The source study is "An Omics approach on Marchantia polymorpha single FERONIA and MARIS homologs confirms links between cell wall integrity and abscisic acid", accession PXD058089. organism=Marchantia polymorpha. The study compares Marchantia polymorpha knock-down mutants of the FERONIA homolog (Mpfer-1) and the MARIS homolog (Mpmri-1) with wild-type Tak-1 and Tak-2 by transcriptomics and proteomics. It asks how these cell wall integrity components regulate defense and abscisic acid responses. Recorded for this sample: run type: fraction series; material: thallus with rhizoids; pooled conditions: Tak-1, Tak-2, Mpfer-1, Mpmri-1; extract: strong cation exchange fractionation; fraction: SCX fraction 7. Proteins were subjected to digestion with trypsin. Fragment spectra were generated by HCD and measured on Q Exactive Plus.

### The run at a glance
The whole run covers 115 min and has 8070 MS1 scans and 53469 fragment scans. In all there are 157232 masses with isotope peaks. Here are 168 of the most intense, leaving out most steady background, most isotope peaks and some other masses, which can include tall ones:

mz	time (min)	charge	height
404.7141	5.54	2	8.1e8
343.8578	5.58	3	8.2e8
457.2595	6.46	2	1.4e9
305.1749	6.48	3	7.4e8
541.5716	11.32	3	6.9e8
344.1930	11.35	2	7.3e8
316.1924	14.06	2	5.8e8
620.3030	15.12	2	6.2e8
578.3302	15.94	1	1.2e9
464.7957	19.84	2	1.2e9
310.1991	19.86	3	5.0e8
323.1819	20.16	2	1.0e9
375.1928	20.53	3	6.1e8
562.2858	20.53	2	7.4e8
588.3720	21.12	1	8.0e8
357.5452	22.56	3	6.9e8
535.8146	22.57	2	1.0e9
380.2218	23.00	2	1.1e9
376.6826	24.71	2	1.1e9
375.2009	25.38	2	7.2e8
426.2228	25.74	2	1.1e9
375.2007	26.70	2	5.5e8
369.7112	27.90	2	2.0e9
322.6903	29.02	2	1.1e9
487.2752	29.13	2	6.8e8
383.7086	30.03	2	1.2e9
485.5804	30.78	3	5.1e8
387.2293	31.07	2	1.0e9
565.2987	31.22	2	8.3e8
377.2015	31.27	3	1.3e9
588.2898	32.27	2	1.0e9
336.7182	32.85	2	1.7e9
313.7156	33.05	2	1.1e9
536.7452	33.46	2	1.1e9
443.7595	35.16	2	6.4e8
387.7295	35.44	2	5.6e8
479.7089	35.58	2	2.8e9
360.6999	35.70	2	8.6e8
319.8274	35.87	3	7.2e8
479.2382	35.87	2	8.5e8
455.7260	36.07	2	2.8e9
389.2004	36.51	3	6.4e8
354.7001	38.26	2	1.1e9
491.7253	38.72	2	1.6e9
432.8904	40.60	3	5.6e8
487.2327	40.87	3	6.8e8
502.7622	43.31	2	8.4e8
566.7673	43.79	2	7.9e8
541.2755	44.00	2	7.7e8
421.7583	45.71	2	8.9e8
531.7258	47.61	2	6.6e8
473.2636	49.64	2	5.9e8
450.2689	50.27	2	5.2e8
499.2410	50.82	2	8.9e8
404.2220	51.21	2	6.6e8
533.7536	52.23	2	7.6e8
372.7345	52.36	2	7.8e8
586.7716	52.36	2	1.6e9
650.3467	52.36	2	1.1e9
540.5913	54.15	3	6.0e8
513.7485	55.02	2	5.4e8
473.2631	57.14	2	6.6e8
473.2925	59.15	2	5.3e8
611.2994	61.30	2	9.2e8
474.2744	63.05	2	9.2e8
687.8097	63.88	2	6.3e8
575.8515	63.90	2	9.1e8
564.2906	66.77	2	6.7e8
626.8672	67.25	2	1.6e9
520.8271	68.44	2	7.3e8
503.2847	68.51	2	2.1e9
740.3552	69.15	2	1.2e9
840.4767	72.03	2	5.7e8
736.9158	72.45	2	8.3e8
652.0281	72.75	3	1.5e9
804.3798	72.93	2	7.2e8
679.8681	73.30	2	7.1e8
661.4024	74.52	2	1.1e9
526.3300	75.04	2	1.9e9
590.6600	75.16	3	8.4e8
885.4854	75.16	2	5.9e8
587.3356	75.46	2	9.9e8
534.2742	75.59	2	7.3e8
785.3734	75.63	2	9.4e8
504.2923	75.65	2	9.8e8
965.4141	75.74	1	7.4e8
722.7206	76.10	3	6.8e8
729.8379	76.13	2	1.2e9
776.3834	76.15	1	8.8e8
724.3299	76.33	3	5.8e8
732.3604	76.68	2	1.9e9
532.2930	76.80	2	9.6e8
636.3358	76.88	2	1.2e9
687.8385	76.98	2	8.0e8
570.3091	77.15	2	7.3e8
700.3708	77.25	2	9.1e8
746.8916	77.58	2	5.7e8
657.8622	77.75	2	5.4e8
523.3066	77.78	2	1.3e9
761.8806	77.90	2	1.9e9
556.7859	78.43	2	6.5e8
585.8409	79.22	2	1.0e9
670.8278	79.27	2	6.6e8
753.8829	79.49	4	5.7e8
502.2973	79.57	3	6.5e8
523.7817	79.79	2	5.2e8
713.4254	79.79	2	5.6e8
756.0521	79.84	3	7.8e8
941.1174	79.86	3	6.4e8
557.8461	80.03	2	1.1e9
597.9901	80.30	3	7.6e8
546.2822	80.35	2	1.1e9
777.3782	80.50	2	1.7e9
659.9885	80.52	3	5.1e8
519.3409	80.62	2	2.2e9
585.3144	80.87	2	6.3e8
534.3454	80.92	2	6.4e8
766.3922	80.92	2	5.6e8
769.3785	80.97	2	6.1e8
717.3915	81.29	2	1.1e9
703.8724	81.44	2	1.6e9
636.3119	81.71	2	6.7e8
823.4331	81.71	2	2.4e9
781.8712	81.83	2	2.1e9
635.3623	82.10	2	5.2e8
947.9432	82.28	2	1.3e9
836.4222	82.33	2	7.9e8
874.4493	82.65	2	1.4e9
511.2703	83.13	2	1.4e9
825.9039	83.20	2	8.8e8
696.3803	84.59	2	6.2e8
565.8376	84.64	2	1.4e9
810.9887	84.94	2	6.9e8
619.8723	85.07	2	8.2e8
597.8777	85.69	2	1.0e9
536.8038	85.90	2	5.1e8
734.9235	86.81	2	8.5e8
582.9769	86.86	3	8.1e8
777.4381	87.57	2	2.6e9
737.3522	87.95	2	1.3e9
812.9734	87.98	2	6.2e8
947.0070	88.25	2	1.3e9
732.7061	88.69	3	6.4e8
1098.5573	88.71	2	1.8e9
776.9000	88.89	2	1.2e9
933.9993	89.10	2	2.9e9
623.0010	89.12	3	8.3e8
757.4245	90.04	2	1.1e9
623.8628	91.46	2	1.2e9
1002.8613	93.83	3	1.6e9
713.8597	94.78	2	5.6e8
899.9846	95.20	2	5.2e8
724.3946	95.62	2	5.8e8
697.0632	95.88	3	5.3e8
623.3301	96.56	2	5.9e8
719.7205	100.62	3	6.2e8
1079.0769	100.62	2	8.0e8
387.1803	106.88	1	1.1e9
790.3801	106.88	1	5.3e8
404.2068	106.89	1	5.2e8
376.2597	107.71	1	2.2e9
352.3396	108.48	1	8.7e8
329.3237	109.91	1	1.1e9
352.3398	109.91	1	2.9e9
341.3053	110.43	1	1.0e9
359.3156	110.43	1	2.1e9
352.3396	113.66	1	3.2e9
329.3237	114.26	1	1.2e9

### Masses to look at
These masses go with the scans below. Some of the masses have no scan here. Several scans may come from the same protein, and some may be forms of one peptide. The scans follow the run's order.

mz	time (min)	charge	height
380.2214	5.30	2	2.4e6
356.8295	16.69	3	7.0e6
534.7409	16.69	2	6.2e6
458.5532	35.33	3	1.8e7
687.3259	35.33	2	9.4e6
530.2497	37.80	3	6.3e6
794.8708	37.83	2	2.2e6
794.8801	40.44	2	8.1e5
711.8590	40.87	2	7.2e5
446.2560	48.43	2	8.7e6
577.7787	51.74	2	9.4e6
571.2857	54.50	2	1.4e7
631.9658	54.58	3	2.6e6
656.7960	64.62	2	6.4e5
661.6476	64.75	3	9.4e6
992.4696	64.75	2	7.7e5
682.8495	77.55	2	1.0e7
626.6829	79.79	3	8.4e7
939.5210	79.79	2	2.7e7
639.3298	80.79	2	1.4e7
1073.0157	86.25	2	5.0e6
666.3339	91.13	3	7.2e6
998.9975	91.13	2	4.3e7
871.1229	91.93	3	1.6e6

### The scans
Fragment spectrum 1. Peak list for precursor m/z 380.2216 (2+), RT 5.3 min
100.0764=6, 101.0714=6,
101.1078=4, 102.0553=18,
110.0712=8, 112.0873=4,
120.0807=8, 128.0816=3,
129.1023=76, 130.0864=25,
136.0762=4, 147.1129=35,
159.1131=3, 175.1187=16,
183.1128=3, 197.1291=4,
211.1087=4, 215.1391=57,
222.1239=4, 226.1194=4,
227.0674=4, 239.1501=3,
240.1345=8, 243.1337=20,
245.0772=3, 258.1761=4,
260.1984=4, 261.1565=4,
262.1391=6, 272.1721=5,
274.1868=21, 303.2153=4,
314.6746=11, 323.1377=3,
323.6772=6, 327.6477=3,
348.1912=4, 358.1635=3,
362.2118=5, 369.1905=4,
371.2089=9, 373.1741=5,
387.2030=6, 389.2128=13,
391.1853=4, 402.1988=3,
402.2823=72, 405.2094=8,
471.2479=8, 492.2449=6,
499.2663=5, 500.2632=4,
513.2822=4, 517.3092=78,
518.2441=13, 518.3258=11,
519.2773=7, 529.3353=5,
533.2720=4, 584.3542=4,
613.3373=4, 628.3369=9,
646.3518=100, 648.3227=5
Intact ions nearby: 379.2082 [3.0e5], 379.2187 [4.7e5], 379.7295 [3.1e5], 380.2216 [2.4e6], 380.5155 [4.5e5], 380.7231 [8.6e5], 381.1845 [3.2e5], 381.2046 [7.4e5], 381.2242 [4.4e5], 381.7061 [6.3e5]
Proposed peptide: LEKAGGGK, likely
Source protein: GATA-type domain-containing protein (AXG93_2839s1200, A0A176VDS5), if the peptide is right
Marked peaks: 147.1129 y1 | 261.1565 y3 | 389.2128 y5 | 517.3092 y6 | 646.3518 y7 | 323.6772 y7++ | 243.1337 b2 | 613.3373 b7 | 129.1023 y1-H2O | 130.0864 y1-NH3 | 628.3369 y7-H2O | 314.6746 y7-H2O++ | 215.1391 a2 | 101.1078 imm K | 102.0553 imm E

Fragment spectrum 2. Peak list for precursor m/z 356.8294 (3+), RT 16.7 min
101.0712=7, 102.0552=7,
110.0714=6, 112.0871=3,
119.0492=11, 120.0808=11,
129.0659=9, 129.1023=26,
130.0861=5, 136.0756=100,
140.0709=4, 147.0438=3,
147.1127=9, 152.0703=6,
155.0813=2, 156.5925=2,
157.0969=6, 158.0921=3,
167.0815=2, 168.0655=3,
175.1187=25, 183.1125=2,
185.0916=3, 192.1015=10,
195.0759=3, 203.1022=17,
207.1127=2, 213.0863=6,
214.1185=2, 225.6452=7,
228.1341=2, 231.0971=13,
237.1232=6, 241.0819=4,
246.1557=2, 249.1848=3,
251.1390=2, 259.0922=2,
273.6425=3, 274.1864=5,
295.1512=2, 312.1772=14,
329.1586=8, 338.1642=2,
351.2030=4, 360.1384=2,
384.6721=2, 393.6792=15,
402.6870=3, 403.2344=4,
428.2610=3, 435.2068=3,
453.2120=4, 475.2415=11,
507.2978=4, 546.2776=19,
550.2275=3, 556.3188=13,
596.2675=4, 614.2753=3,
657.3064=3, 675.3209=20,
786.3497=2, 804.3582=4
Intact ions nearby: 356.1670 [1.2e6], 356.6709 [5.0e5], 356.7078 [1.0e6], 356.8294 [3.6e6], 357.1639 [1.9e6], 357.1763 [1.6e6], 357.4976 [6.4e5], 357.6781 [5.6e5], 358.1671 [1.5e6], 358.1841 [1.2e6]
Proposed peptide: YTEEAYHR, confident
Source protein: AB hydrolase-1 domain-containing protein (MARPO_0030s0015, A0A2R6X835)
Marked peaks: 175.1187 y1 | 312.1772 y2 | 156.5925 y2++ | 475.2415 y3 | 546.2776 y4 | 273.6425 y4++ | 675.3209 y5 | 338.1642 y5++ | 804.3582 y6 | 402.6870 y6++ | 453.2120 y7++ | 158.0921 y1-NH3 | 295.1512 y2-NH3 | 657.3064 y5-H2O | 329.1586 y5-H2O++ | 786.3497 y6-H2O | 393.6792 y6-H2O++ | 237.1232 a2 | 203.1022 internal TE-CO | 213.0863 internal TE-H2O | 231.0971 internal TE | 241.0819 internal EE-H2O | 259.0922 internal EE | 360.1384 internal TEE | 102.0552 imm E | 110.0714 imm H | 112.0871 imm R-NH3 | 136.0756 imm Y

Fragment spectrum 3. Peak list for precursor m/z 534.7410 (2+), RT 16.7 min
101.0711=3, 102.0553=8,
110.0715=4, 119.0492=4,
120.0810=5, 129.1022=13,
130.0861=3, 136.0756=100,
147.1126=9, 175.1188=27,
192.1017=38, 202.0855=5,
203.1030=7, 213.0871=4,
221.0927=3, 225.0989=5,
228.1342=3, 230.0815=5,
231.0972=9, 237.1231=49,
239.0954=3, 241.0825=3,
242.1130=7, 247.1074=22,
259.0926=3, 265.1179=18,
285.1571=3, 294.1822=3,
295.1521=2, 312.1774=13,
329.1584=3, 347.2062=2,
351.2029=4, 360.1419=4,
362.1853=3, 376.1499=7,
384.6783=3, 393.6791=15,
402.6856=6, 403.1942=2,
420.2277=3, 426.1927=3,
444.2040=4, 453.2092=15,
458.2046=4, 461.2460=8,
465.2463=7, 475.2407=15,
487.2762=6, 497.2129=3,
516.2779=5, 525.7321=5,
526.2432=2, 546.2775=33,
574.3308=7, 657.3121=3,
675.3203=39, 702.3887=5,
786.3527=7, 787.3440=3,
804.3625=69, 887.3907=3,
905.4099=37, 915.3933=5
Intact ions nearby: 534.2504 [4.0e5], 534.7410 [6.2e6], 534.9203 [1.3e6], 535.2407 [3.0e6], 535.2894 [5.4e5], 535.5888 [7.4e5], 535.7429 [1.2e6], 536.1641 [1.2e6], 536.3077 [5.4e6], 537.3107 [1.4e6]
Same neutral mass as scan 2, at another charge and at about the same time. Recurring here: that scan's y1, y2, y3, y4, y5, y6, y6++ and y7++.
Proposed peptide: YTEEAYHR, confident
Source protein: AB hydrolase-1 domain-containing protein (MARPO_0030s0015, A0A2R6X835)
Marked peaks: 175.1188 y1 | 312.1774 y2 | 475.2407 y3 | 546.2775 y4 | 675.3203 y5 | 804.3625 y6 | 402.6856 y6++ | 905.4099 y7 | 453.2092 y7++ | 265.1179 b2 | 295.1521 y2-NH3 | 657.3121 y5-H2O | 329.1584 y5-H2O++ | 786.3527 y6-H2O | 393.6791 y6-H2O++ | 444.2040 y7-H2O++ | 247.1074 b2-H2O | 376.1499 b3-H2O | 237.1231 a2 | 525.7321 precursor-H2O++ | 203.1030 internal TE-CO | 213.0871 internal TE-H2O | 231.0972 internal TE | 241.0825 internal EE-H2O | 259.0926 internal EE | 360.1419 internal TEE | 102.0553 imm E | 110.0715 imm H | 136.0756 imm Y

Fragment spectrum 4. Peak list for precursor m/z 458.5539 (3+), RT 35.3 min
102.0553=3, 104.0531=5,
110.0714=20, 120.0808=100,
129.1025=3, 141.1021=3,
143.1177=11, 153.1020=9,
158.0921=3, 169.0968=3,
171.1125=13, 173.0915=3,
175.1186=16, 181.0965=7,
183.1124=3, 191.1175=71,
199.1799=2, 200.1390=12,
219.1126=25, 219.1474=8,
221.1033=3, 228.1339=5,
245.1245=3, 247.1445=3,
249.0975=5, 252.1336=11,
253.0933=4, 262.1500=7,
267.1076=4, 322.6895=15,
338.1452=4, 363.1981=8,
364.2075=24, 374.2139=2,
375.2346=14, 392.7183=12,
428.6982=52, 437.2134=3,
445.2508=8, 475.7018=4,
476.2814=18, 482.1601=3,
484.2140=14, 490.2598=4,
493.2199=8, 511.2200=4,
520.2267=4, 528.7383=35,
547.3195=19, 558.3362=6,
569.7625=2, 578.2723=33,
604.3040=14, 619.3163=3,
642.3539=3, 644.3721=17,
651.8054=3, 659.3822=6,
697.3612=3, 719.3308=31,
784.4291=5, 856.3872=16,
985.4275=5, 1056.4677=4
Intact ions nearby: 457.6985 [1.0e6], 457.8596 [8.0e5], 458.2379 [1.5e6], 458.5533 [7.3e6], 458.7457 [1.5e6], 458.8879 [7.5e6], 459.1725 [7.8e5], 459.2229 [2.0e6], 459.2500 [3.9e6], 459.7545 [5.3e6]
Proposed peptide: AFVAEHDNDLSR, confident
Source protein: Uncharacterized protein (AXG93_412s1210, A0A176VPJ4)
Marked peaks: 175.1186 y1 | 262.1500 y2 | 375.2346 y3 | 490.2598 y4 | 604.3040 y5 | 719.3308 y6 | 856.3872 y7 | 428.6982 y7++ | 985.4275 y8 | 493.2199 y8++ | 1056.4677 y9 | 528.7383 y9++ | 578.2723 y10++ | 651.8054 y11++ | 219.1126 b2 | 158.0921 y1-NH3 | 245.1245 y2-NH3 | 484.2140 y8-H2O++ | 520.2267 y9-NH3++ | 569.7625 y10-NH3++ | 191.1175 a2 | 143.1177 internal VA-CO | 171.1125 internal VA | 219.1474 internal FV-CO | 247.1445 internal FV | 249.0975 internal EH-H2O | 253.0933 internal HD | 267.1076 internal EH | 338.1452 internal AEH | 437.2134 internal VAEH | 482.1601 internal HDND | 102.0553 imm E | 110.0714 imm H | 120.0808 imm F

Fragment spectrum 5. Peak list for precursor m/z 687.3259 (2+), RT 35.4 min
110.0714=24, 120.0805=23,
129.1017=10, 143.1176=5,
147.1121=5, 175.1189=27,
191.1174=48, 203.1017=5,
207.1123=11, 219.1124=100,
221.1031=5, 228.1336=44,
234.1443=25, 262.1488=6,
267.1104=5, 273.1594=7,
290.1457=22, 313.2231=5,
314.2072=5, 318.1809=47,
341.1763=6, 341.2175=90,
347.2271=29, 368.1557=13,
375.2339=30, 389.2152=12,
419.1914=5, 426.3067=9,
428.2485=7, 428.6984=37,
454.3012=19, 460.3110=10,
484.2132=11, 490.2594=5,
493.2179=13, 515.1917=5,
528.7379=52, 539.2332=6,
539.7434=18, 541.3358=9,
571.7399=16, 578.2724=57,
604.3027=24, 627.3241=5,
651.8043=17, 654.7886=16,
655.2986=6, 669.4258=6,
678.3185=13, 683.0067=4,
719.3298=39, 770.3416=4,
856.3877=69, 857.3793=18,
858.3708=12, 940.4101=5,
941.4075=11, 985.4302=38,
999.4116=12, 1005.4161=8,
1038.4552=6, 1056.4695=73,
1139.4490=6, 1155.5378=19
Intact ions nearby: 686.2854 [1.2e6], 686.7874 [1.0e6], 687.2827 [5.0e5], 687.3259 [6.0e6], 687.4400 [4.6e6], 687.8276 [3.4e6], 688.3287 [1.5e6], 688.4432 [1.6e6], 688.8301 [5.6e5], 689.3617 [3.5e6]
Same neutral mass as scan 4, at another charge and at about the same time. Shared peaks include that scan's y7, y7++, y8, y8++, y9, y9++, y10++ and y11++.
Proposed peptide: AFVAEHDNDLSR, confident
Source protein: Uncharacterized protein (AXG93_412s1210, A0A176VPJ4)
Marked peaks: 175.1189 y1 | 262.1488 y2 | 375.2339 y3 | 490.2594 y4 | 604.3027 y5 | 719.3298 y6 | 856.3877 y7 | 428.6984 y7++ | 985.4302 y8 | 493.2179 y8++ | 1056.4695 y9 | 528.7379 y9++ | 1155.5378 y10 | 578.2724 y10++ | 651.8043 y11++ | 219.1124 b2 | 318.1809 b3 | 389.2152 b4 | 770.3416 b7 | 999.4116 b9 | 484.2132 y8-H2O++ | 1038.4552 y9-H2O | 191.1174 a2 | 678.3185 precursor-H2O++ | 267.1104 internal EH | 110.0714 imm H | 120.0805 imm F

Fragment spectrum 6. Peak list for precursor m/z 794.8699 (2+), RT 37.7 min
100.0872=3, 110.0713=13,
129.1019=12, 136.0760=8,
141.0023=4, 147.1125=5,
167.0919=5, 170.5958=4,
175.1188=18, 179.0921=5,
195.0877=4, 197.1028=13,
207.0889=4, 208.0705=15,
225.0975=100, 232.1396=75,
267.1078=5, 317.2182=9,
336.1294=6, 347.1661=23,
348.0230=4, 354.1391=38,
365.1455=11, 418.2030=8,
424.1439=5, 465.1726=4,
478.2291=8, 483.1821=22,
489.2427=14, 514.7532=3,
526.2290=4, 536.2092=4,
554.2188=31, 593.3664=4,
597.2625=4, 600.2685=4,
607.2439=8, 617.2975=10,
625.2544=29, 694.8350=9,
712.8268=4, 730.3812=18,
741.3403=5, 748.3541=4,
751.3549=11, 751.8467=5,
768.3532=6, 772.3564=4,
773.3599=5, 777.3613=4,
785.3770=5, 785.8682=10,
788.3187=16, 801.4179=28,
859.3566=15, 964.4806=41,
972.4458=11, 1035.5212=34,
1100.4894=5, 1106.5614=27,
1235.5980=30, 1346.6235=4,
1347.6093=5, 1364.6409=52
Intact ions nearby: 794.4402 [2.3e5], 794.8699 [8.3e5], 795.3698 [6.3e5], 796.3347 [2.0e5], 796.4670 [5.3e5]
Proposed peptide: SHEEAAYAIQAAN(deam)GR, confident
Source protein: RRM domain-containing protein (AXG93_2018s1210, A0A176WDG9)
Marked peaks: 175.1188 y1 | 232.1396 y2 | 347.1661 y3 | 418.2030 y4 | 489.2427 y5 | 617.2975 y6 | 730.3812 y7 | 801.4179 y8 | 964.4806 y9 | 1035.5212 y10 | 1106.5614 y11 | 1235.5980 y12 | 1364.6409 y13 | 751.3549 y14++ | 225.0975 b2 | 354.1391 b3 | 483.1821 b4 | 554.2188 b5 | 625.2544 b6 | 788.3187 b7 | 859.3566 b8 | 972.4458 b9 | 1100.4894 b10 | 600.2685 y6-NH3 | 1346.6235 y13-H2O | 1347.6093 y13-NH3 | 207.0889 b2-H2O | 336.1294 b3-H2O | 465.1726 b4-H2O | 536.2092 b5-H2O | 607.2439 b6-H2O | 197.1028 a2 | 597.2625 a6 | 785.8682 precursor-H2O++ | 267.1078 internal HE | 110.0713 imm H | 136.0760 imm Y

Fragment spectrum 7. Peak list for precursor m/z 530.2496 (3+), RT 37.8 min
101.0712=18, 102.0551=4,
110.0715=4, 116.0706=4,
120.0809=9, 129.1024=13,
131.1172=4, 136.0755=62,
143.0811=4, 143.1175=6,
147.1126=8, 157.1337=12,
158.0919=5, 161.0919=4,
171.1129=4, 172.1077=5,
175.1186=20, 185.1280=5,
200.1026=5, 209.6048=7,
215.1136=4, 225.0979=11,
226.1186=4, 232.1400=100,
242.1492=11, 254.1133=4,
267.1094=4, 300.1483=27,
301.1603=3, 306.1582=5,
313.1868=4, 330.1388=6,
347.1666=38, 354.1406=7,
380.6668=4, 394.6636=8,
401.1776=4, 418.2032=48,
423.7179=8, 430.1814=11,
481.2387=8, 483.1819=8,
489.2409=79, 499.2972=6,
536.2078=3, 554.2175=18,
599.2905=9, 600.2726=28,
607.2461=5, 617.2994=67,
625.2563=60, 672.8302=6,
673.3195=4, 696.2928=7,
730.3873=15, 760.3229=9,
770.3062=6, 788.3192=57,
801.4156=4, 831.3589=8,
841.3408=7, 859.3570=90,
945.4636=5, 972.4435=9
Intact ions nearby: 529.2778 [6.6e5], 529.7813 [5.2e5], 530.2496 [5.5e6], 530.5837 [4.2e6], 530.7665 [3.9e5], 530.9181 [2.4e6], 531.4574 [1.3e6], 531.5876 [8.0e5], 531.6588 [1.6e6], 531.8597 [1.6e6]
Same neutral mass as scan 6, in a different charge state and at about the same time. The peaks in common include that scan's y1, y2, y3, y4, y5, y6, y7 and y8.
Proposed peptide: SHEEAAYAIQAAN(deam)GR, confident
Source protein: RRM domain-containing protein (AXG93_2018s1210, A0A176WDG9)
Marked peaks: 175.1186 y1 | 232.1400 y2 | 347.1666 y3 | 418.2032 y4 | 209.6048 y4++ | 489.2409 y5 | 617.2994 y6 | 730.3873 y7 | 801.4156 y8 | 225.0979 b2 | 354.1406 b3 | 483.1819 b4 | 554.2175 b5 | 625.2563 b6 | 788.3192 b7 | 394.6636 b7++ | 859.3570 b8 | 430.1814 b8++ | 972.4435 b9 | 158.0919 y1-NH3 | 215.1136 y2-NH3 | 330.1388 y3-NH3 | 401.1776 y4-NH3 | 600.2726 y6-NH3 | 536.2078 b5-H2O | 607.2461 b6-H2O | 770.3062 b7-H2O | 841.3408 b8-H2O | 760.3229 a7 | 831.3589 a8 | 143.0811 internal AA | 157.1337 internal AI-CO | 172.1077 internal QA-CO | 185.1280 internal AI | 200.1026 internal QA | 242.1492 internal IQ | 267.1094 internal HE | 313.1868 internal AIQ | 101.0712 imm Q | 102.0551 imm E | 110.0715 imm H | 136.0755 imm Y

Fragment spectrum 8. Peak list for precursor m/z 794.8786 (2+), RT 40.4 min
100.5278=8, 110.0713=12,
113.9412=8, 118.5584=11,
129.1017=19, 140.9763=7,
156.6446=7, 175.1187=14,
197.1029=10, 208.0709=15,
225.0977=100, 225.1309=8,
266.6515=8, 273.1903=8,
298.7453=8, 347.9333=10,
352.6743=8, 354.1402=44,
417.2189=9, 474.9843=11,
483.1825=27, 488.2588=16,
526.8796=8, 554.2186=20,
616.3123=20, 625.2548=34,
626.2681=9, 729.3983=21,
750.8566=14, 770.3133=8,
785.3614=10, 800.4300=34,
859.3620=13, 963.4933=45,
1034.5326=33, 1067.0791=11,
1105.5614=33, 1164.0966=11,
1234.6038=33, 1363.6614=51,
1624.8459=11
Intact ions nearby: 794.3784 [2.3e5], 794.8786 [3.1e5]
Proposed peptide: SHEEAAYAIQAANGR as its M+1 isotope, confident
Source protein: RRM domain-containing protein (AXG93_2018s1210, A0A176WDG9)
Marked peaks: 175.1187 y1 | 417.2189 y4 | 488.2588 y5 | 616.3123 y6 | 729.3983 y7 | 800.4300 y8 | 963.4933 y9 | 1034.5326 y10 | 1105.5614 y11 | 1234.6038 y12 | 1363.6614 y13 | 750.8566 y14++ | 225.0977 b2 | 354.1402 b3 | 483.1825 b4 | 554.2186 b5 | 625.2548 b6 | 859.3620 b8 | 770.3133 b7-H2O | 197.1029 a2 | 785.3614 precursor-H2O++ | 110.0713 imm H

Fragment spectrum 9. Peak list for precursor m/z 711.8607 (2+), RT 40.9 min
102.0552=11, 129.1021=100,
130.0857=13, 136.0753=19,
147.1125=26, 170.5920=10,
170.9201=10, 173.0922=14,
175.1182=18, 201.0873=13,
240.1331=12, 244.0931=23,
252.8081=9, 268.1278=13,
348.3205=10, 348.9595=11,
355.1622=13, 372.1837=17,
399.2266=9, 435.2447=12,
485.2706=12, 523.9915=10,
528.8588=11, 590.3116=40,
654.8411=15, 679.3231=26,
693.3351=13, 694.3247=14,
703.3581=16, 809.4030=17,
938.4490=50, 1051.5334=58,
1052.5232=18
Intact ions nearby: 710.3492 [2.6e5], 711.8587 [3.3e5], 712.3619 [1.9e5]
Proposed peptide: NEKIEEEYQIK, probable
Source protein: OBERON-like protein (AXG93_4368s1250, A0A176VZN7)
Marked peaks: 147.1125 y1 | 809.4030 y6 | 938.4490 y7 | 1051.5334 y8 | 590.3116 y9++ | 654.8411 y10++ | 244.0931 b2 | 372.1837 b3 | 485.2706 b4 | 129.1021 y1-H2O | 130.0857 y1-NH3 | 355.1622 b3-NH3 | 703.3581 precursor-NH3++ | 102.0552 imm E | 136.0753 imm Y

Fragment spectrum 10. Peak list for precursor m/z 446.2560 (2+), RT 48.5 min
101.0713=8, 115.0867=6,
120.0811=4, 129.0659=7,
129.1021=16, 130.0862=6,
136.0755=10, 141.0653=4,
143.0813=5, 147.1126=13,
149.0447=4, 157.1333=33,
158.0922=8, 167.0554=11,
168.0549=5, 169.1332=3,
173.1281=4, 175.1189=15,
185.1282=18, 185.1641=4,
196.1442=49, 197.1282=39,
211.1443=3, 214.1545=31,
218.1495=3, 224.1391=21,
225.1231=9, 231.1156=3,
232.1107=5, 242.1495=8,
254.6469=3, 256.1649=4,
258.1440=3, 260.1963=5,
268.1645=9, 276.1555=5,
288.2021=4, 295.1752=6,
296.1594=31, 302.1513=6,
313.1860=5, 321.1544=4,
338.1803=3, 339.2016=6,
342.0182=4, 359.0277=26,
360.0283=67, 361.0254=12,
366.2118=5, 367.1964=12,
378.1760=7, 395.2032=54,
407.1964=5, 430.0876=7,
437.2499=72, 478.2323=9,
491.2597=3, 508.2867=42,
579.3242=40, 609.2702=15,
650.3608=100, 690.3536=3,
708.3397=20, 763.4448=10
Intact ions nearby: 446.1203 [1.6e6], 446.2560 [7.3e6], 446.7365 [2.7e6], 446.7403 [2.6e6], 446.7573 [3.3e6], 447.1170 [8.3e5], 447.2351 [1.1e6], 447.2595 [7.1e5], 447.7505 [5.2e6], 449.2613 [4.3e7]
Proposed peptide: QLAALGYR, confident
Source protein: AB hydrolase-1 domain-containing protein (MARPO_0030s0015, A0A2R6X835)
Marked peaks: 175.1189 y1 | 338.1803 y2 | 395.2032 y3 | 508.2867 y4 | 254.6469 y4++ | 579.3242 y5 | 650.3608 y6 | 763.4448 y7 | 242.1495 b2 | 313.1860 b3 | 158.0922 y1-NH3 | 321.1544 y2-NH3 | 378.1760 y3-NH3 | 491.2597 y4-NH3 | 224.1391 b2-H2O | 225.1231 b2-NH3 | 295.1752 b3-H2O | 296.1594 b3-NH3 | 366.2118 b4-H2O | 367.1964 b4-NH3 | 101.0713 a1 | 214.1545 a2 | 437.2499 precursor-H2O++ | 115.0867 internal AA-CO | 143.0813 internal AA | 256.1649 internal LAA | 136.0755 imm Y
Another precursor seems to contribute: ALVMAMEK [z=2] - 147.1126 y1 | 185.1282 b2 | 276.1555 y2 | 407.1964 y3 | 478.2323 y4 | 609.2702 y5 | 708.3397 y6

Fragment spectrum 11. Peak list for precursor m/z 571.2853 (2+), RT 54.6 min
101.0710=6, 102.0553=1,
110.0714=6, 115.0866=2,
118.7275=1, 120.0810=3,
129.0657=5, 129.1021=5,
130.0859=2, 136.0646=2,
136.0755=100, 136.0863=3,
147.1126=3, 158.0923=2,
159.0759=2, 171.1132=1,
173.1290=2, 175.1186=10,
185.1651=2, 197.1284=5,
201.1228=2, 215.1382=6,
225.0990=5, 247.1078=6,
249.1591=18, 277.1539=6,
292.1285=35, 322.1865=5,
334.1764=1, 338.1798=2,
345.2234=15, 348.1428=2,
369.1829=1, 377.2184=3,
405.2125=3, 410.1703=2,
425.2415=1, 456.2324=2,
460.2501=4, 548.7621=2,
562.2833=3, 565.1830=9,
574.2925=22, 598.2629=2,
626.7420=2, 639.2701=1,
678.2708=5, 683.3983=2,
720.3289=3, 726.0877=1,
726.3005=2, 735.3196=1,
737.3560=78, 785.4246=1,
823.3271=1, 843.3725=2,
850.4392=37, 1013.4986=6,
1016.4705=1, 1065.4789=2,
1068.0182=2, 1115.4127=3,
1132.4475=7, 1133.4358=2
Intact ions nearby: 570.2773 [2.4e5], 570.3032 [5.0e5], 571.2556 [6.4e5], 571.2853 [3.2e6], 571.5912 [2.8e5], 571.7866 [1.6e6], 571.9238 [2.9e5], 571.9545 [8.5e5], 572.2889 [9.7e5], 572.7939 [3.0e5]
Proposed peptide: GAYLYNDGLR, confident
Source protein: Uncharacterized protein (AXG93_412s1210, A0A176VPJ4)
Marked peaks: 175.1186 y1 | 345.2234 y3 | 460.2501 y4 | 574.2925 y5 | 737.3560 y6 | 369.1829 y6++ | 850.4392 y7 | 1013.4986 y8 | 129.0657 b2 | 292.1285 b3 | 405.2125 b4 | 158.0923 y1-NH3 | 720.3289 y6-NH3 | 101.0710 a2 | 377.2184 a4 | 562.2833 precursor-H2O++ | 171.1132 internal GL | 249.1591 internal YL-CO | 277.1539 internal YL | 136.0755 imm Y

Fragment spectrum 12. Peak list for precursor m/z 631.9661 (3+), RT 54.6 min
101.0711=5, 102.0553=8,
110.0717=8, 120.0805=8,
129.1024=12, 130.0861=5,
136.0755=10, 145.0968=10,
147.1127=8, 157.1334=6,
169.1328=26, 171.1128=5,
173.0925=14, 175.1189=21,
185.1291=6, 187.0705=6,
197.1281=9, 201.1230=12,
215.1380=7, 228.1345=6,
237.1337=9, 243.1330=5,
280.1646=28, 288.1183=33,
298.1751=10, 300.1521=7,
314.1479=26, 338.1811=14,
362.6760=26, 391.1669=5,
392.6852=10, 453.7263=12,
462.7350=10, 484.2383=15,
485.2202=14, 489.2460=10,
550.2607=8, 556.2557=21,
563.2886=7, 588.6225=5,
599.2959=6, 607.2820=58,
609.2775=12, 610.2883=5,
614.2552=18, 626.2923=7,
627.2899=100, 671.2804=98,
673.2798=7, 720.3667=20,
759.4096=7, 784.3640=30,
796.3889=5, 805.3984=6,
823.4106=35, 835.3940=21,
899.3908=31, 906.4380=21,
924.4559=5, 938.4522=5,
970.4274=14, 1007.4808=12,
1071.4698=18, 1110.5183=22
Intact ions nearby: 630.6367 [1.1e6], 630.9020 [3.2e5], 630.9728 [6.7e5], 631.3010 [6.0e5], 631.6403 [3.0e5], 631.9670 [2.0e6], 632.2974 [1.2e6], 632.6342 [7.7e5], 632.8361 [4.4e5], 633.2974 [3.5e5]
Proposed peptide: VHTM(ox)AAPVTADLGEM(ox)YR, confident
Source protein: Uncharacterized protein (AXG93_412s1210, A0A176VPJ4)
Marked peaks: 175.1189 y1 | 614.2552 y4 | 671.2804 y5 | 784.3640 y6 | 392.6852 y6++ | 899.3908 y7 | 970.4274 y8 | 1071.4698 y9 | 237.1337 b2 | 338.1811 b3 | 485.2202 b4 | 556.2557 b5 | 627.2899 b6 | 314.1479 b6++ | 362.6760 b7++ | 823.4106 b8 | 924.4559 b9 | 462.7350 b9++ | 1110.5183 b11 | 550.2607 y4-CH4SO | 607.2820 y5-CH4SO | 720.3667 y6-CH4SO | 835.3940 y7-CH4SO | 1007.4808 y9-CH4SO | 563.2886 b6-CH4SO | 609.2775 b6-H2O | 759.4096 b8-CH4SO | 805.3984 b8-H2O | 906.4380 b9-H2O | 453.7263 b9-H2O++ | 489.2460 b10-H2O++ | 599.2959 a6 | 626.2923 precursor-NH3+++ | 145.0968 internal TA-CO | 169.1328 internal PV-CO | 171.1128 internal LG | 173.0925 internal TA | 187.0705 internal AD | 197.1281 internal PV | 201.1230 internal VT | 280.1646 internal PVT-H2O | 288.1183 internal TAD | 298.1751 internal PVT | 300.1521 internal ADL | 484.2383 internal PVTAD | 102.0553 imm E | 110.0717 imm H | 136.0755 imm Y

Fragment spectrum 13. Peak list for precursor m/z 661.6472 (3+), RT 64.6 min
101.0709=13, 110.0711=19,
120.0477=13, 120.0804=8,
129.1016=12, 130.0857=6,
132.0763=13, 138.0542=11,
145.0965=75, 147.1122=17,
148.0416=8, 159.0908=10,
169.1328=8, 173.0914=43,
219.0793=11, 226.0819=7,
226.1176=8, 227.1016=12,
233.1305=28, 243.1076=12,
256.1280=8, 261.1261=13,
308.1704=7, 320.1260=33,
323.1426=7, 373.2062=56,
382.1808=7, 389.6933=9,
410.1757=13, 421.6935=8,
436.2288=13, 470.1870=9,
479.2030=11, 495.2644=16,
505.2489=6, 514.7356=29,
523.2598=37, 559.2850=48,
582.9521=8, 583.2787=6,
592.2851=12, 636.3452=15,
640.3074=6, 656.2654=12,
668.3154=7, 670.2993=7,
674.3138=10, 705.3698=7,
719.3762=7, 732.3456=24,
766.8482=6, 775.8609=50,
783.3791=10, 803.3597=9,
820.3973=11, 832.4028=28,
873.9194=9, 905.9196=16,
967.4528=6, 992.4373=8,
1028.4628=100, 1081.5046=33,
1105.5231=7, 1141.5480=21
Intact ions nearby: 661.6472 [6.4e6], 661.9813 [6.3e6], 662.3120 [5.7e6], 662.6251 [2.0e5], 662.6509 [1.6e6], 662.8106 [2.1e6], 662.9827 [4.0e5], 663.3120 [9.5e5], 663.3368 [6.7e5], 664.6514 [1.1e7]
Proposed peptide: TAM(ox)LSGAGHLPQEDWPEK, confident
Source protein: AB hydrolase-1 domain-containing protein (MARPO_0030s0015, A0A2R6X835)
Marked peaks: 147.1122 y1 | 373.2062 y3 | 559.2850 y4 | 674.3138 y5 | 803.3597 y6 | 1028.4628 y8 | 514.7356 y8++ | 1141.5480 y9 | 668.3154 y11++ | 732.3456 y13++ | 775.8609 y14++ | 832.4028 y15++ | 905.9196 y16++ | 173.0914 b2 | 320.1260 b3 | 421.6935 b9++ | 129.1016 y1-H2O | 130.0857 y1-NH3 | 873.9194 y16-CH4SO++ | 256.1280 b3-CH4SO | 145.0965 a2 | 640.3074 precursor-CH4SO+++ | 219.0793 internal AM(ox) | 226.1176 internal PQ | 227.1016 internal PE | 233.1305 internal M(ox)L-CO | 261.1261 internal M(ox)L | 308.1704 internal GHL | 323.1426 internal GAGH | 470.1870 internal PQED | 656.2654 internal PQEDW | 101.0709 imm Q | 110.0711 imm H | 159.0908 imm W
Another precursor seems to contribute: NQGGFDIIC(cam)SGR [z=2] - 243.1076 b2 | 479.2030 y4 | 592.2851 y5 | 705.3698 y6 | 820.3973 y7 | 1081.5046 y10

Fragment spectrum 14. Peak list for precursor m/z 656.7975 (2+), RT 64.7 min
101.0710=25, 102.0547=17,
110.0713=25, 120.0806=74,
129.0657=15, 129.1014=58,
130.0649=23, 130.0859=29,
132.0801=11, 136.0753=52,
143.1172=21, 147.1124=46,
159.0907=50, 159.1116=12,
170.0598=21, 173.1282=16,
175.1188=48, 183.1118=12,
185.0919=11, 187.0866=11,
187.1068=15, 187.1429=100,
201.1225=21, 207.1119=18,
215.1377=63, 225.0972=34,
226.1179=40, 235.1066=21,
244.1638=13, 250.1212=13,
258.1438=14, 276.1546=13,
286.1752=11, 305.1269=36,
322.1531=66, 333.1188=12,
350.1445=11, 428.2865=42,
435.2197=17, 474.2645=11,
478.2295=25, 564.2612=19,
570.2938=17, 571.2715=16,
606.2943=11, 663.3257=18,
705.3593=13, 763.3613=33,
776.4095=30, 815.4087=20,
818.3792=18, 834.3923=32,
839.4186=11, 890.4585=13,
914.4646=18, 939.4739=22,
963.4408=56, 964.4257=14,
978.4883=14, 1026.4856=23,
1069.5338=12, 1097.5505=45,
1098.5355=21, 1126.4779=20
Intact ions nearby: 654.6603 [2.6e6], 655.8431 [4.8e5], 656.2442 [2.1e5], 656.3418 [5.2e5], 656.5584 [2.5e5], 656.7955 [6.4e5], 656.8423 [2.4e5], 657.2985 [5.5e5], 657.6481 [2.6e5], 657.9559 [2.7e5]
Proposed peptide: WYEEVQAMEK, confident
Source protein: OBERON-like protein (AXG93_4368s1250, A0A176VZN7)
Marked peaks: 147.1124 y1 | 276.1546 y2 | 478.2295 y4 | 606.2943 y5 | 705.3593 y6 | 834.3923 y7 | 963.4408 y8 | 350.1445 b2 | 129.1014 y1-H2O | 130.0859 y1-NH3 | 258.1438 y2-H2O | 322.1531 a2 | 101.0710 imm Q | 102.0547 imm E | 136.0753 imm Y | 159.0907 imm W

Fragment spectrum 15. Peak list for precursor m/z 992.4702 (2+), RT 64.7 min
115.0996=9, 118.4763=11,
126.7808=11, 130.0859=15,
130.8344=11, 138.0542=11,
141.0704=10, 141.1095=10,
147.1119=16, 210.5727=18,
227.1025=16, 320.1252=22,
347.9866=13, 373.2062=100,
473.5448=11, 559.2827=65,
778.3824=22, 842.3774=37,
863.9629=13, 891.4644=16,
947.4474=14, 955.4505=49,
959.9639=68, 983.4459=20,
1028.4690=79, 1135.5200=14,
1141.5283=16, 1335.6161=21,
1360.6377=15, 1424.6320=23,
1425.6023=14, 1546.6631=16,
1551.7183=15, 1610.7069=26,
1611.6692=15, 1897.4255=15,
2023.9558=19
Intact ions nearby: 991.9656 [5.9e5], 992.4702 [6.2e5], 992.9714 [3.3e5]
Proposed peptide: TAM(ox)LSGAGHLPQEDWPEK as its M+1 isotope, probable
Source protein: AB hydrolase-1 domain-containing protein (MARPO_0030s0015, A0A2R6X835)
Marked peaks: 147.1119 y1 | 373.2062 y3 | 559.2827 y4 | 1028.4690 y8 | 1141.5283 y9 | 1335.6161 y11 | 320.1252 b3 | 842.3774 b9 | 955.4505 b10 | 1424.6320 b14 | 1610.7069 b15 | 130.0859 y1-NH3 | 778.3824 b9-CH4SO | 891.4644 b10-CH4SO | 1360.6377 b14-CH4SO | 959.9639 precursor-CH4SO++ | 983.4459 precursor-NH3++ | 227.1025 internal PE

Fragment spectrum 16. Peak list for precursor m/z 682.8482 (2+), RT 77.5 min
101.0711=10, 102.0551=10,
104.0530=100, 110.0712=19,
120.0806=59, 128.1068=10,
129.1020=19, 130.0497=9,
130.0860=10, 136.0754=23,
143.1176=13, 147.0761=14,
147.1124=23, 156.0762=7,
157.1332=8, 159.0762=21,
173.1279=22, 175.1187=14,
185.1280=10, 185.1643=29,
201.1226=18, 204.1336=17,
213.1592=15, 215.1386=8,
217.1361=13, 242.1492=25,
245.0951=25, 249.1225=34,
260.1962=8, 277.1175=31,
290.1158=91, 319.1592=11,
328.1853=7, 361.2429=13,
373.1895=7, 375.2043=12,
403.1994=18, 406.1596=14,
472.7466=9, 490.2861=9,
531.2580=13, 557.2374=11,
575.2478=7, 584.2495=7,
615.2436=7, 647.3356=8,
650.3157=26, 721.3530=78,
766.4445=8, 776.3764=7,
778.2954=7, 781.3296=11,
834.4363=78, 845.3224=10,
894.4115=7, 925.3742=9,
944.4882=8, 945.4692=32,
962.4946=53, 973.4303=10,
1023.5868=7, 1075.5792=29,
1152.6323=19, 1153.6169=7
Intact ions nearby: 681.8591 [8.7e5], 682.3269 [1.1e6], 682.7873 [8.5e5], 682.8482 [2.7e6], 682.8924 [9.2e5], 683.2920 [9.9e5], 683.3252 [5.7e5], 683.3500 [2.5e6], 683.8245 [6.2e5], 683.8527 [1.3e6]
Proposed peptide: TGMLQIAC(cam)ETIK, confident
Source protein: Uncharacterized protein (AXG93_412s1210, A0A176VPJ4)
Marked peaks: 147.1124 y1 | 260.1962 y2 | 361.2429 y3 | 490.2861 y4 | 650.3157 y5 | 721.3530 y6 | 834.4363 y7 | 962.4946 y8 | 1075.5792 y9 | 159.0762 b2 | 290.1158 b3 | 403.1994 b4 | 531.2580 b5 | 129.1020 y1-H2O | 130.0860 y1-NH3 | 944.4882 y8-H2O | 945.4692 y8-NH3 | 472.7466 y8-H2O++ | 375.2043 a4 | 157.1332 internal IA-CO | 185.1280 internal IA | 215.1386 internal TI | 242.1492 internal LQ | 373.1895 internal MLQ | 101.0711 imm Q | 102.0551 imm E | 104.0530 imm M

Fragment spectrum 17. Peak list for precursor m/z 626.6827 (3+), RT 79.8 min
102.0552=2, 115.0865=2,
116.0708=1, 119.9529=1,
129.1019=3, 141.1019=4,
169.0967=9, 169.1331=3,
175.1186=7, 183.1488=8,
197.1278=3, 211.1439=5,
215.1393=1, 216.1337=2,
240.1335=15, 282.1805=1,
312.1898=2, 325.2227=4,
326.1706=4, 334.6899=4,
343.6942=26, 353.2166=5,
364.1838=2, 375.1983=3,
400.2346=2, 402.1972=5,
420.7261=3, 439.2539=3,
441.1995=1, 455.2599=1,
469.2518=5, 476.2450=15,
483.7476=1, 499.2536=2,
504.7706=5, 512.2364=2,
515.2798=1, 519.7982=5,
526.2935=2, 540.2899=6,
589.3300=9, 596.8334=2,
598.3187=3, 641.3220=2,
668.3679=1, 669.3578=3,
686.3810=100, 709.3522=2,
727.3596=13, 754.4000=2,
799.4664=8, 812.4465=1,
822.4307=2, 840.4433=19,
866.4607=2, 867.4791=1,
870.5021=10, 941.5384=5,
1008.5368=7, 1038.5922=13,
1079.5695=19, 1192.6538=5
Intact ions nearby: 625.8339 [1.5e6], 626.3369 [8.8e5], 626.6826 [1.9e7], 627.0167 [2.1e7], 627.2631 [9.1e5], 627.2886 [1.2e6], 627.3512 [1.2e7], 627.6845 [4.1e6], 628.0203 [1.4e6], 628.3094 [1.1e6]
Proposed peptide: SKADPVELPAALPLTAER, confident
Source protein: Uncharacterized protein (AXG93_412s1210, A0A176VPJ4)
Marked peaks: 175.1186 y1 | 375.1983 y3 | 476.2450 y4 | 589.3300 y5 | 686.3810 y6 | 343.6942 y6++ | 799.4664 y7 | 400.2346 y7++ | 870.5021 y8 | 941.5384 y9 | 1038.5922 y10 | 519.7982 y10++ | 216.1337 b2 | 402.1972 b4 | 499.2536 b5 | 598.3187 b6 | 727.3596 b7 | 364.1838 b7++ | 840.4433 b8 | 420.7261 b8++ | 469.2518 b9++ | 1008.5368 b10 | 504.7706 b10++ | 1079.5695 b11 | 540.2899 b11++ | 1192.6538 b12 | 596.8334 b12++ | 668.3679 y6-H2O | 669.3578 y6-NH3 | 334.6899 y6-H2O++ | 709.3522 b7-H2O | 822.4307 b8-H2O | 812.4465 a8 | 141.1019 internal PA-CO | 169.0967 internal PA | 169.1331 internal PV-CO | 183.1488 internal LP-CO | 197.1278 internal PV | 211.1439 internal LP | 215.1393 internal LT | 240.1335 internal PAA | 282.1805 internal LPA | 312.1898 internal PLT | 326.1706 internal PVE | 353.2166 internal LPAA | 439.2539 internal PVEL | 441.1995 internal DPVE | 102.0552 imm E

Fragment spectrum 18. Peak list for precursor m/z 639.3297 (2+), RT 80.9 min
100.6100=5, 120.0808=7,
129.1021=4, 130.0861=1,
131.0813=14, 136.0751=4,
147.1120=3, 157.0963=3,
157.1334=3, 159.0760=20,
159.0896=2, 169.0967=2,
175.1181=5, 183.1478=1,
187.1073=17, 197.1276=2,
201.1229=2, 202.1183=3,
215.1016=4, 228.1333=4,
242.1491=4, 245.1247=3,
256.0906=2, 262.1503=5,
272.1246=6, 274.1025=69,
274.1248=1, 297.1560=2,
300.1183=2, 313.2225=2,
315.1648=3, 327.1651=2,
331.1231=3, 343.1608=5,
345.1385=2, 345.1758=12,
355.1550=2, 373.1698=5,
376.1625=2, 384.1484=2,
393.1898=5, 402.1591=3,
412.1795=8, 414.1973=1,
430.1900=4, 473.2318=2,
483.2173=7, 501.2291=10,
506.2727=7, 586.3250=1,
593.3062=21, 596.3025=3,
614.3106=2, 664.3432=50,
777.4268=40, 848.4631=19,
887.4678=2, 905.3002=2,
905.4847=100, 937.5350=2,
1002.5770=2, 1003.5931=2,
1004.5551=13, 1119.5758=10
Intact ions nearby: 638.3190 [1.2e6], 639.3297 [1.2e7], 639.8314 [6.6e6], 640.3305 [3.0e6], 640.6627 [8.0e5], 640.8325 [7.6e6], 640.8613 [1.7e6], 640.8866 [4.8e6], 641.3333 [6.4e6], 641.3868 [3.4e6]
Proposed peptide: SADVGAIASLMSR, confident
Source protein: Uncharacterized protein (AXG93_412s1210, A0A176VPJ4)
Marked peaks: 175.1181 y1 | 262.1503 y2 | 393.1898 y3 | 506.2727 y4 | 593.3062 y5 | 664.3432 y6 | 777.4268 y7 | 848.4631 y8 | 905.4847 y9 | 1004.5551 y10 | 1119.5758 y11 | 159.0760 b2 | 274.1025 b3 | 373.1698 b4 | 430.1900 b5 | 501.2291 b6 | 614.3106 b7 | 245.1247 y2-NH3 | 376.1625 y3-NH3 | 887.4678 y9-H2O | 256.0906 b3-H2O | 412.1795 b5-H2O | 483.2173 b6-H2O | 596.3025 b7-H2O | 131.0813 a2 | 345.1758 a4 | 473.2318 a6 | 129.1021 internal VG-CO | 157.0963 internal VG | 187.1073 internal DV-CO | 201.1229 internal SL | 215.1016 internal DV | 228.1333 internal VGA | 242.1491 internal GAI | 272.1246 internal DVG | 343.1608 internal ADVG

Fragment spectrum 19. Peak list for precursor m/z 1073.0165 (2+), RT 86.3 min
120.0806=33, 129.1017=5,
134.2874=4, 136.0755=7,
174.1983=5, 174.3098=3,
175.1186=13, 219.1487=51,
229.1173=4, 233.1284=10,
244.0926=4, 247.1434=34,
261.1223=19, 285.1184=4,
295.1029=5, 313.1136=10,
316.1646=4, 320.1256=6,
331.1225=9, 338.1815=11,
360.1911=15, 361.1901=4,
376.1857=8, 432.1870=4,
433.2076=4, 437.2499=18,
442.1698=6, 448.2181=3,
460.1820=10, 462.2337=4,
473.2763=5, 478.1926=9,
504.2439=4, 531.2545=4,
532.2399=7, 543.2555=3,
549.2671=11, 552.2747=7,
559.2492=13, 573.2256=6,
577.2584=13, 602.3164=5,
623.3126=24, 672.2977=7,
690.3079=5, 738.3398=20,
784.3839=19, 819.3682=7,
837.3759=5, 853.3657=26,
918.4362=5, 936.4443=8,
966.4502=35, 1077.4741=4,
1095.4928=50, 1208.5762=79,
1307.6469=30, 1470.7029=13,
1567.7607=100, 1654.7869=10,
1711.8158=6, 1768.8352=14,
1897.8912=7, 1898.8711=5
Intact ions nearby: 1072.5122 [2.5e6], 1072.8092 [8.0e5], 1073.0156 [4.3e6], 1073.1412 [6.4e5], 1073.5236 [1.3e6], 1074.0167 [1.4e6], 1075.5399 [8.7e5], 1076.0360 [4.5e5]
Proposed peptide: FVEGGSPYVLELDDADVYR as its M+1 isotope, confident
Source protein: AB hydrolase-1 domain-containing protein (MARPO_0030s0015, A0A2R6X835)
Marked peaks: 175.1186 y1 | 338.1815 y2 | 437.2499 y3 | 552.2747 y4 | 623.3126 y5 | 738.3398 y6 | 853.3657 y7 | 966.4502 y8 | 1095.4928 y9 | 1208.5762 y10 | 1307.6469 y11 | 1470.7029 y12 | 1567.7607 y13 | 784.3839 y13++ | 1654.7869 y14 | 1711.8158 y15 | 1768.8352 y16 | 1897.8912 y17 | 247.1434 b2 | 376.1857 b3 | 433.2076 b4 | 577.2584 b6 | 837.3759 b8 | 936.4443 b9 | 1077.4741 y9-H2O | 559.2492 b6-H2O | 819.3682 b8-H2O | 918.4362 b9-H2O | 219.1487 a2 | 549.2671 a6 | 229.1173 internal VE | 233.1284 internal PY-CO | 244.0926 internal EGG | 261.1223 internal PY | 331.1225 internal EGGS | 360.1911 internal PYV | 473.2763 internal PYVL | 602.3164 internal PYVLE | 120.0806 imm F | 136.0755 imm Y

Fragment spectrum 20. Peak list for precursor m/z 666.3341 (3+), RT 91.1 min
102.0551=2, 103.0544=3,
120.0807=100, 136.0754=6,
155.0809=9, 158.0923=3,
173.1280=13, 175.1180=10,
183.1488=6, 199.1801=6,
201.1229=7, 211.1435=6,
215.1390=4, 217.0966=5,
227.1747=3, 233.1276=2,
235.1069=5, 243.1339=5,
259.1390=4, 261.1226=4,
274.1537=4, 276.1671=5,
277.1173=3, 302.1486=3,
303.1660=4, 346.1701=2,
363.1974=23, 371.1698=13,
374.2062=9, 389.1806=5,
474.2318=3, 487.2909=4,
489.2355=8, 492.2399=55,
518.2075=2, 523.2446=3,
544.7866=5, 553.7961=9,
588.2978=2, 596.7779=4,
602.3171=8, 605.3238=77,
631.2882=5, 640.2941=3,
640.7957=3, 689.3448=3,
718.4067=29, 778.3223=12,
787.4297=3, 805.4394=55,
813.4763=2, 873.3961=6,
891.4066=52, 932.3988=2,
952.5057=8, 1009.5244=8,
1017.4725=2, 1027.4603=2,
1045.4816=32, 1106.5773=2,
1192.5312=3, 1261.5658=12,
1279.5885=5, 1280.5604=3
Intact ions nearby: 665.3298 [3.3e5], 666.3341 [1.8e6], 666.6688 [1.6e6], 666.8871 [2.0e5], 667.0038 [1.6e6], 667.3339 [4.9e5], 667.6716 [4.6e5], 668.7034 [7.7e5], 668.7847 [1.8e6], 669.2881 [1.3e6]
Proposed peptide: LPYLDSSDPGFSLLESTR, confident
Source protein: AB hydrolase-1 domain-containing protein (MARPO_0030s0015, A0A2R6X835)
Marked peaks: 175.1180 y1 | 276.1671 y2 | 363.1974 y3 | 492.2399 y4 | 605.3238 y5 | 303.1660 y5++ | 718.4067 y6 | 805.4394 y7 | 952.5057 y8 | 1009.5244 y9 | 1106.5773 y10 | 553.7961 y10++ | 211.1435 b2 | 374.2062 b3 | 487.2909 b4 | 602.3171 b5 | 689.3448 b6 | 891.4066 b8 | 1045.4816 b10 | 1279.5885 b12 | 158.0923 y1-NH3 | 259.1390 y2-NH3 | 346.1701 y3-NH3 | 474.2318 y4-H2O | 588.2978 y5-NH3 | 787.4297 y7-H2O | 544.7866 y10-H2O++ | 873.3961 b8-H2O | 1027.4603 b10-H2O | 1261.5658 b12-H2O | 183.1488 a2 | 155.0809 internal PG | 173.1280 internal SL-CO | 199.1801 internal LL-CO | 201.1229 internal SL | 215.1390 internal LE-CO | 217.0966 internal FS-H2O | 227.1747 internal LL | 233.1276 internal PY-CO | 235.1069 internal FS | 243.1339 internal LE | 261.1226 internal PY | 302.1486 internal PGF | 389.1806 internal PGFS | 489.2355 internal PYLD | 102.0551 imm E | 120.0807 imm F | 136.0754 imm Y

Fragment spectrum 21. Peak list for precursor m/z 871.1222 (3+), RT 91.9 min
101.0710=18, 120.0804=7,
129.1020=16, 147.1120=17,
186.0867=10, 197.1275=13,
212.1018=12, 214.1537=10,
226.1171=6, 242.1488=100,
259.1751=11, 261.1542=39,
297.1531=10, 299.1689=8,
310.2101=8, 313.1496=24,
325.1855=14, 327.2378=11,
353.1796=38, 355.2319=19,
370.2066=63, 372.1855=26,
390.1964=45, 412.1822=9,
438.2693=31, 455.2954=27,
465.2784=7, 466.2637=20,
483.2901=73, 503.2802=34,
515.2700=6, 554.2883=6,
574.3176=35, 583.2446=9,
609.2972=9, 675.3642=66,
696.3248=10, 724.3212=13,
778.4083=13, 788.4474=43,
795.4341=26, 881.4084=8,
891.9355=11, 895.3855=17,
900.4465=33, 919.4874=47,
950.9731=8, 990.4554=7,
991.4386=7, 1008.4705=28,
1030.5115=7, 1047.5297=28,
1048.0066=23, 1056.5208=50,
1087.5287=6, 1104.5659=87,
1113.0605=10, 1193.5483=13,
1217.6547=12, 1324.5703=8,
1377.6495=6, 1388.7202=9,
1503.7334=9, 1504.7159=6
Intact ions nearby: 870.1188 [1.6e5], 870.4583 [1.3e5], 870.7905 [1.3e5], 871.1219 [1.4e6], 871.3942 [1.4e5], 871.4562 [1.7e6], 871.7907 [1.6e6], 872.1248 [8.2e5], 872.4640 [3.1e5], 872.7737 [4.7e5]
Proposed peptide: GAIQLPNTP(ox)AQDGNLGQMITAIENK as its M+1 isotope, likely; or GAIQLP(ox)NTPAQDGNLGQMITAIENK as its M+1 isotope, unlikely
The site of the modification is ambiguous.
Source protein: AB hydrolase-1 domain-containing protein (MARPO_0030s0015, A0A2R6X835)
Marked peaks (best match): 147.1120 y1 | 261.1542 y2 | 390.1964 y3 | 503.2802 y4 | 574.3176 y5 | 675.3642 y6 | 788.4474 y7 | 919.4874 y8 | 1104.5659 y10 | 1217.6547 y11 | 1388.7202 y13 | 1503.7334 y14 | 242.1488 b3 | 370.2066 b4 | 483.2901 b5 | 795.4341 b8 | 129.1020 y1-H2O | 372.1855 y3-H2O | 1030.5115 y9-NH3 | 515.2700 y9-H2O++ | 353.1796 b4-NH3 | 465.2784 b5-H2O | 466.2637 b5-NH3 | 778.4083 b8-NH3 | 101.0710 a2 | 214.1537 a3 | 455.2954 a5 | 186.0867 internal GQ | 212.1018 internal PN | 299.1689 internal LGQ | 313.1496 internal PNT | 325.1855 internal LPN | 355.2319 internal IQL

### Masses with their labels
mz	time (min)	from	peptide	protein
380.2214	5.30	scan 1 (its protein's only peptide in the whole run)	LEKAGGGK (uncertain)	GATA-type domain-containing protein (A0A176VDS5), if the peptide is right (rests on one peptide)
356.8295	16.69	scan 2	YTEEAYHR	AB hydrolase-1 domain-containing protein (A0A2R6X835)
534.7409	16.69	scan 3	YTEEAYHR	AB hydrolase-1 domain-containing protein (A0A2R6X835)
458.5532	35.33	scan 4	AFVAEHDNDLSR	Uncharacterized protein (A0A176VPJ4)
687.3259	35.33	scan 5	AFVAEHDNDLSR	Uncharacterized protein (A0A176VPJ4)
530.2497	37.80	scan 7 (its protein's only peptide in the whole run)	SHEEAAYAIQAAN(deam)GR	RRM domain-containing protein (A0A176WDG9) (rests on one peptide)
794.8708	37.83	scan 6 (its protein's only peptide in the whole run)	SHEEAAYAIQAAN(deam)GR	RRM domain-containing protein (A0A176WDG9) (rests on one peptide)
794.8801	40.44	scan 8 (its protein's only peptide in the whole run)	SHEEAAYAIQAANGR as its M+1 isotope	RRM domain-containing protein (A0A176WDG9) (rests on one peptide)
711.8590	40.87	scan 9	NEKIEEEYQIK	OBERON-like protein (A0A176VZN7)
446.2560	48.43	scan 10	QLAALGYR	AB hydrolase-1 domain-containing protein (A0A2R6X835)
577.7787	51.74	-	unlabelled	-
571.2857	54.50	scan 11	GAYLYNDGLR	Uncharacterized protein (A0A176VPJ4)
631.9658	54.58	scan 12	VHTM(ox)AAPVTADLGEM(ox)YR	Uncharacterized protein (A0A176VPJ4)
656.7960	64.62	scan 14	WYEEVQAMEK	OBERON-like protein (A0A176VZN7)
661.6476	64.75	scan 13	TAM(ox)LSGAGHLPQEDWPEK	AB hydrolase-1 domain-containing protein (A0A2R6X835)
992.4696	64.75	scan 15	TAM(ox)LSGAGHLPQEDWPEK as its M+1 isotope	AB hydrolase-1 domain-containing protein (A0A2R6X835)
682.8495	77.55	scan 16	TGMLQIAC(cam)ETIK	Uncharacterized protein (A0A176VPJ4)
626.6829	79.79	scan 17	SKADPVELPAALPLTAER	Uncharacterized protein (A0A176VPJ4)
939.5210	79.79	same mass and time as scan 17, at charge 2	SKADPVELPAALPLTAER	Uncharacterized protein (A0A176VPJ4)
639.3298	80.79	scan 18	SADVGAIASLMSR	Uncharacterized protein (A0A176VPJ4)
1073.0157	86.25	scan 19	FVEGGSPYVLELDDADVYR as its M+1 isotope	AB hydrolase-1 domain-containing protein (A0A2R6X835)
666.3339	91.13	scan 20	LPYLDSSDPGFSLLESTR	AB hydrolase-1 domain-containing protein (A0A2R6X835)
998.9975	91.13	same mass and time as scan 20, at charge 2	LPYLDSSDPGFSLLESTR	AB hydrolase-1 domain-containing protein (A0A2R6X835)
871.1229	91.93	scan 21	GAIQLPNTP(ox)AQDGNLGQMITAIENK as its M+1 isotope (site uncertain)	AB hydrolase-1 domain-containing protein (A0A2R6X835)

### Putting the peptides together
- Scans 2, 3, 10, 13, 15, 19, 20 and 21: 6 peptides of AB hydrolase-1 domain-containing protein (MARPO_0030s0015, A0A2R6X835). These scans cover residues 86-110, 159-166, 189-196, 277-313 and 366-383 of its 394 residues.
- Scans 4, 5, 11, 12, 16, 17 and 18: 6 peptides of Uncharacterized protein (AXG93_412s1210, A0A176VPJ4). These scans cover residues 679-690, 979-1008, 1121-1138, 1143-1152 and 1183-1194 of its 1258 residues.
- Scans 9 and 14: 2 peptides of OBERON-like protein (AXG93_4368s1250, A0A176VZN7). These scans cover residues 963-973 and 989-998 of its 1029 residues.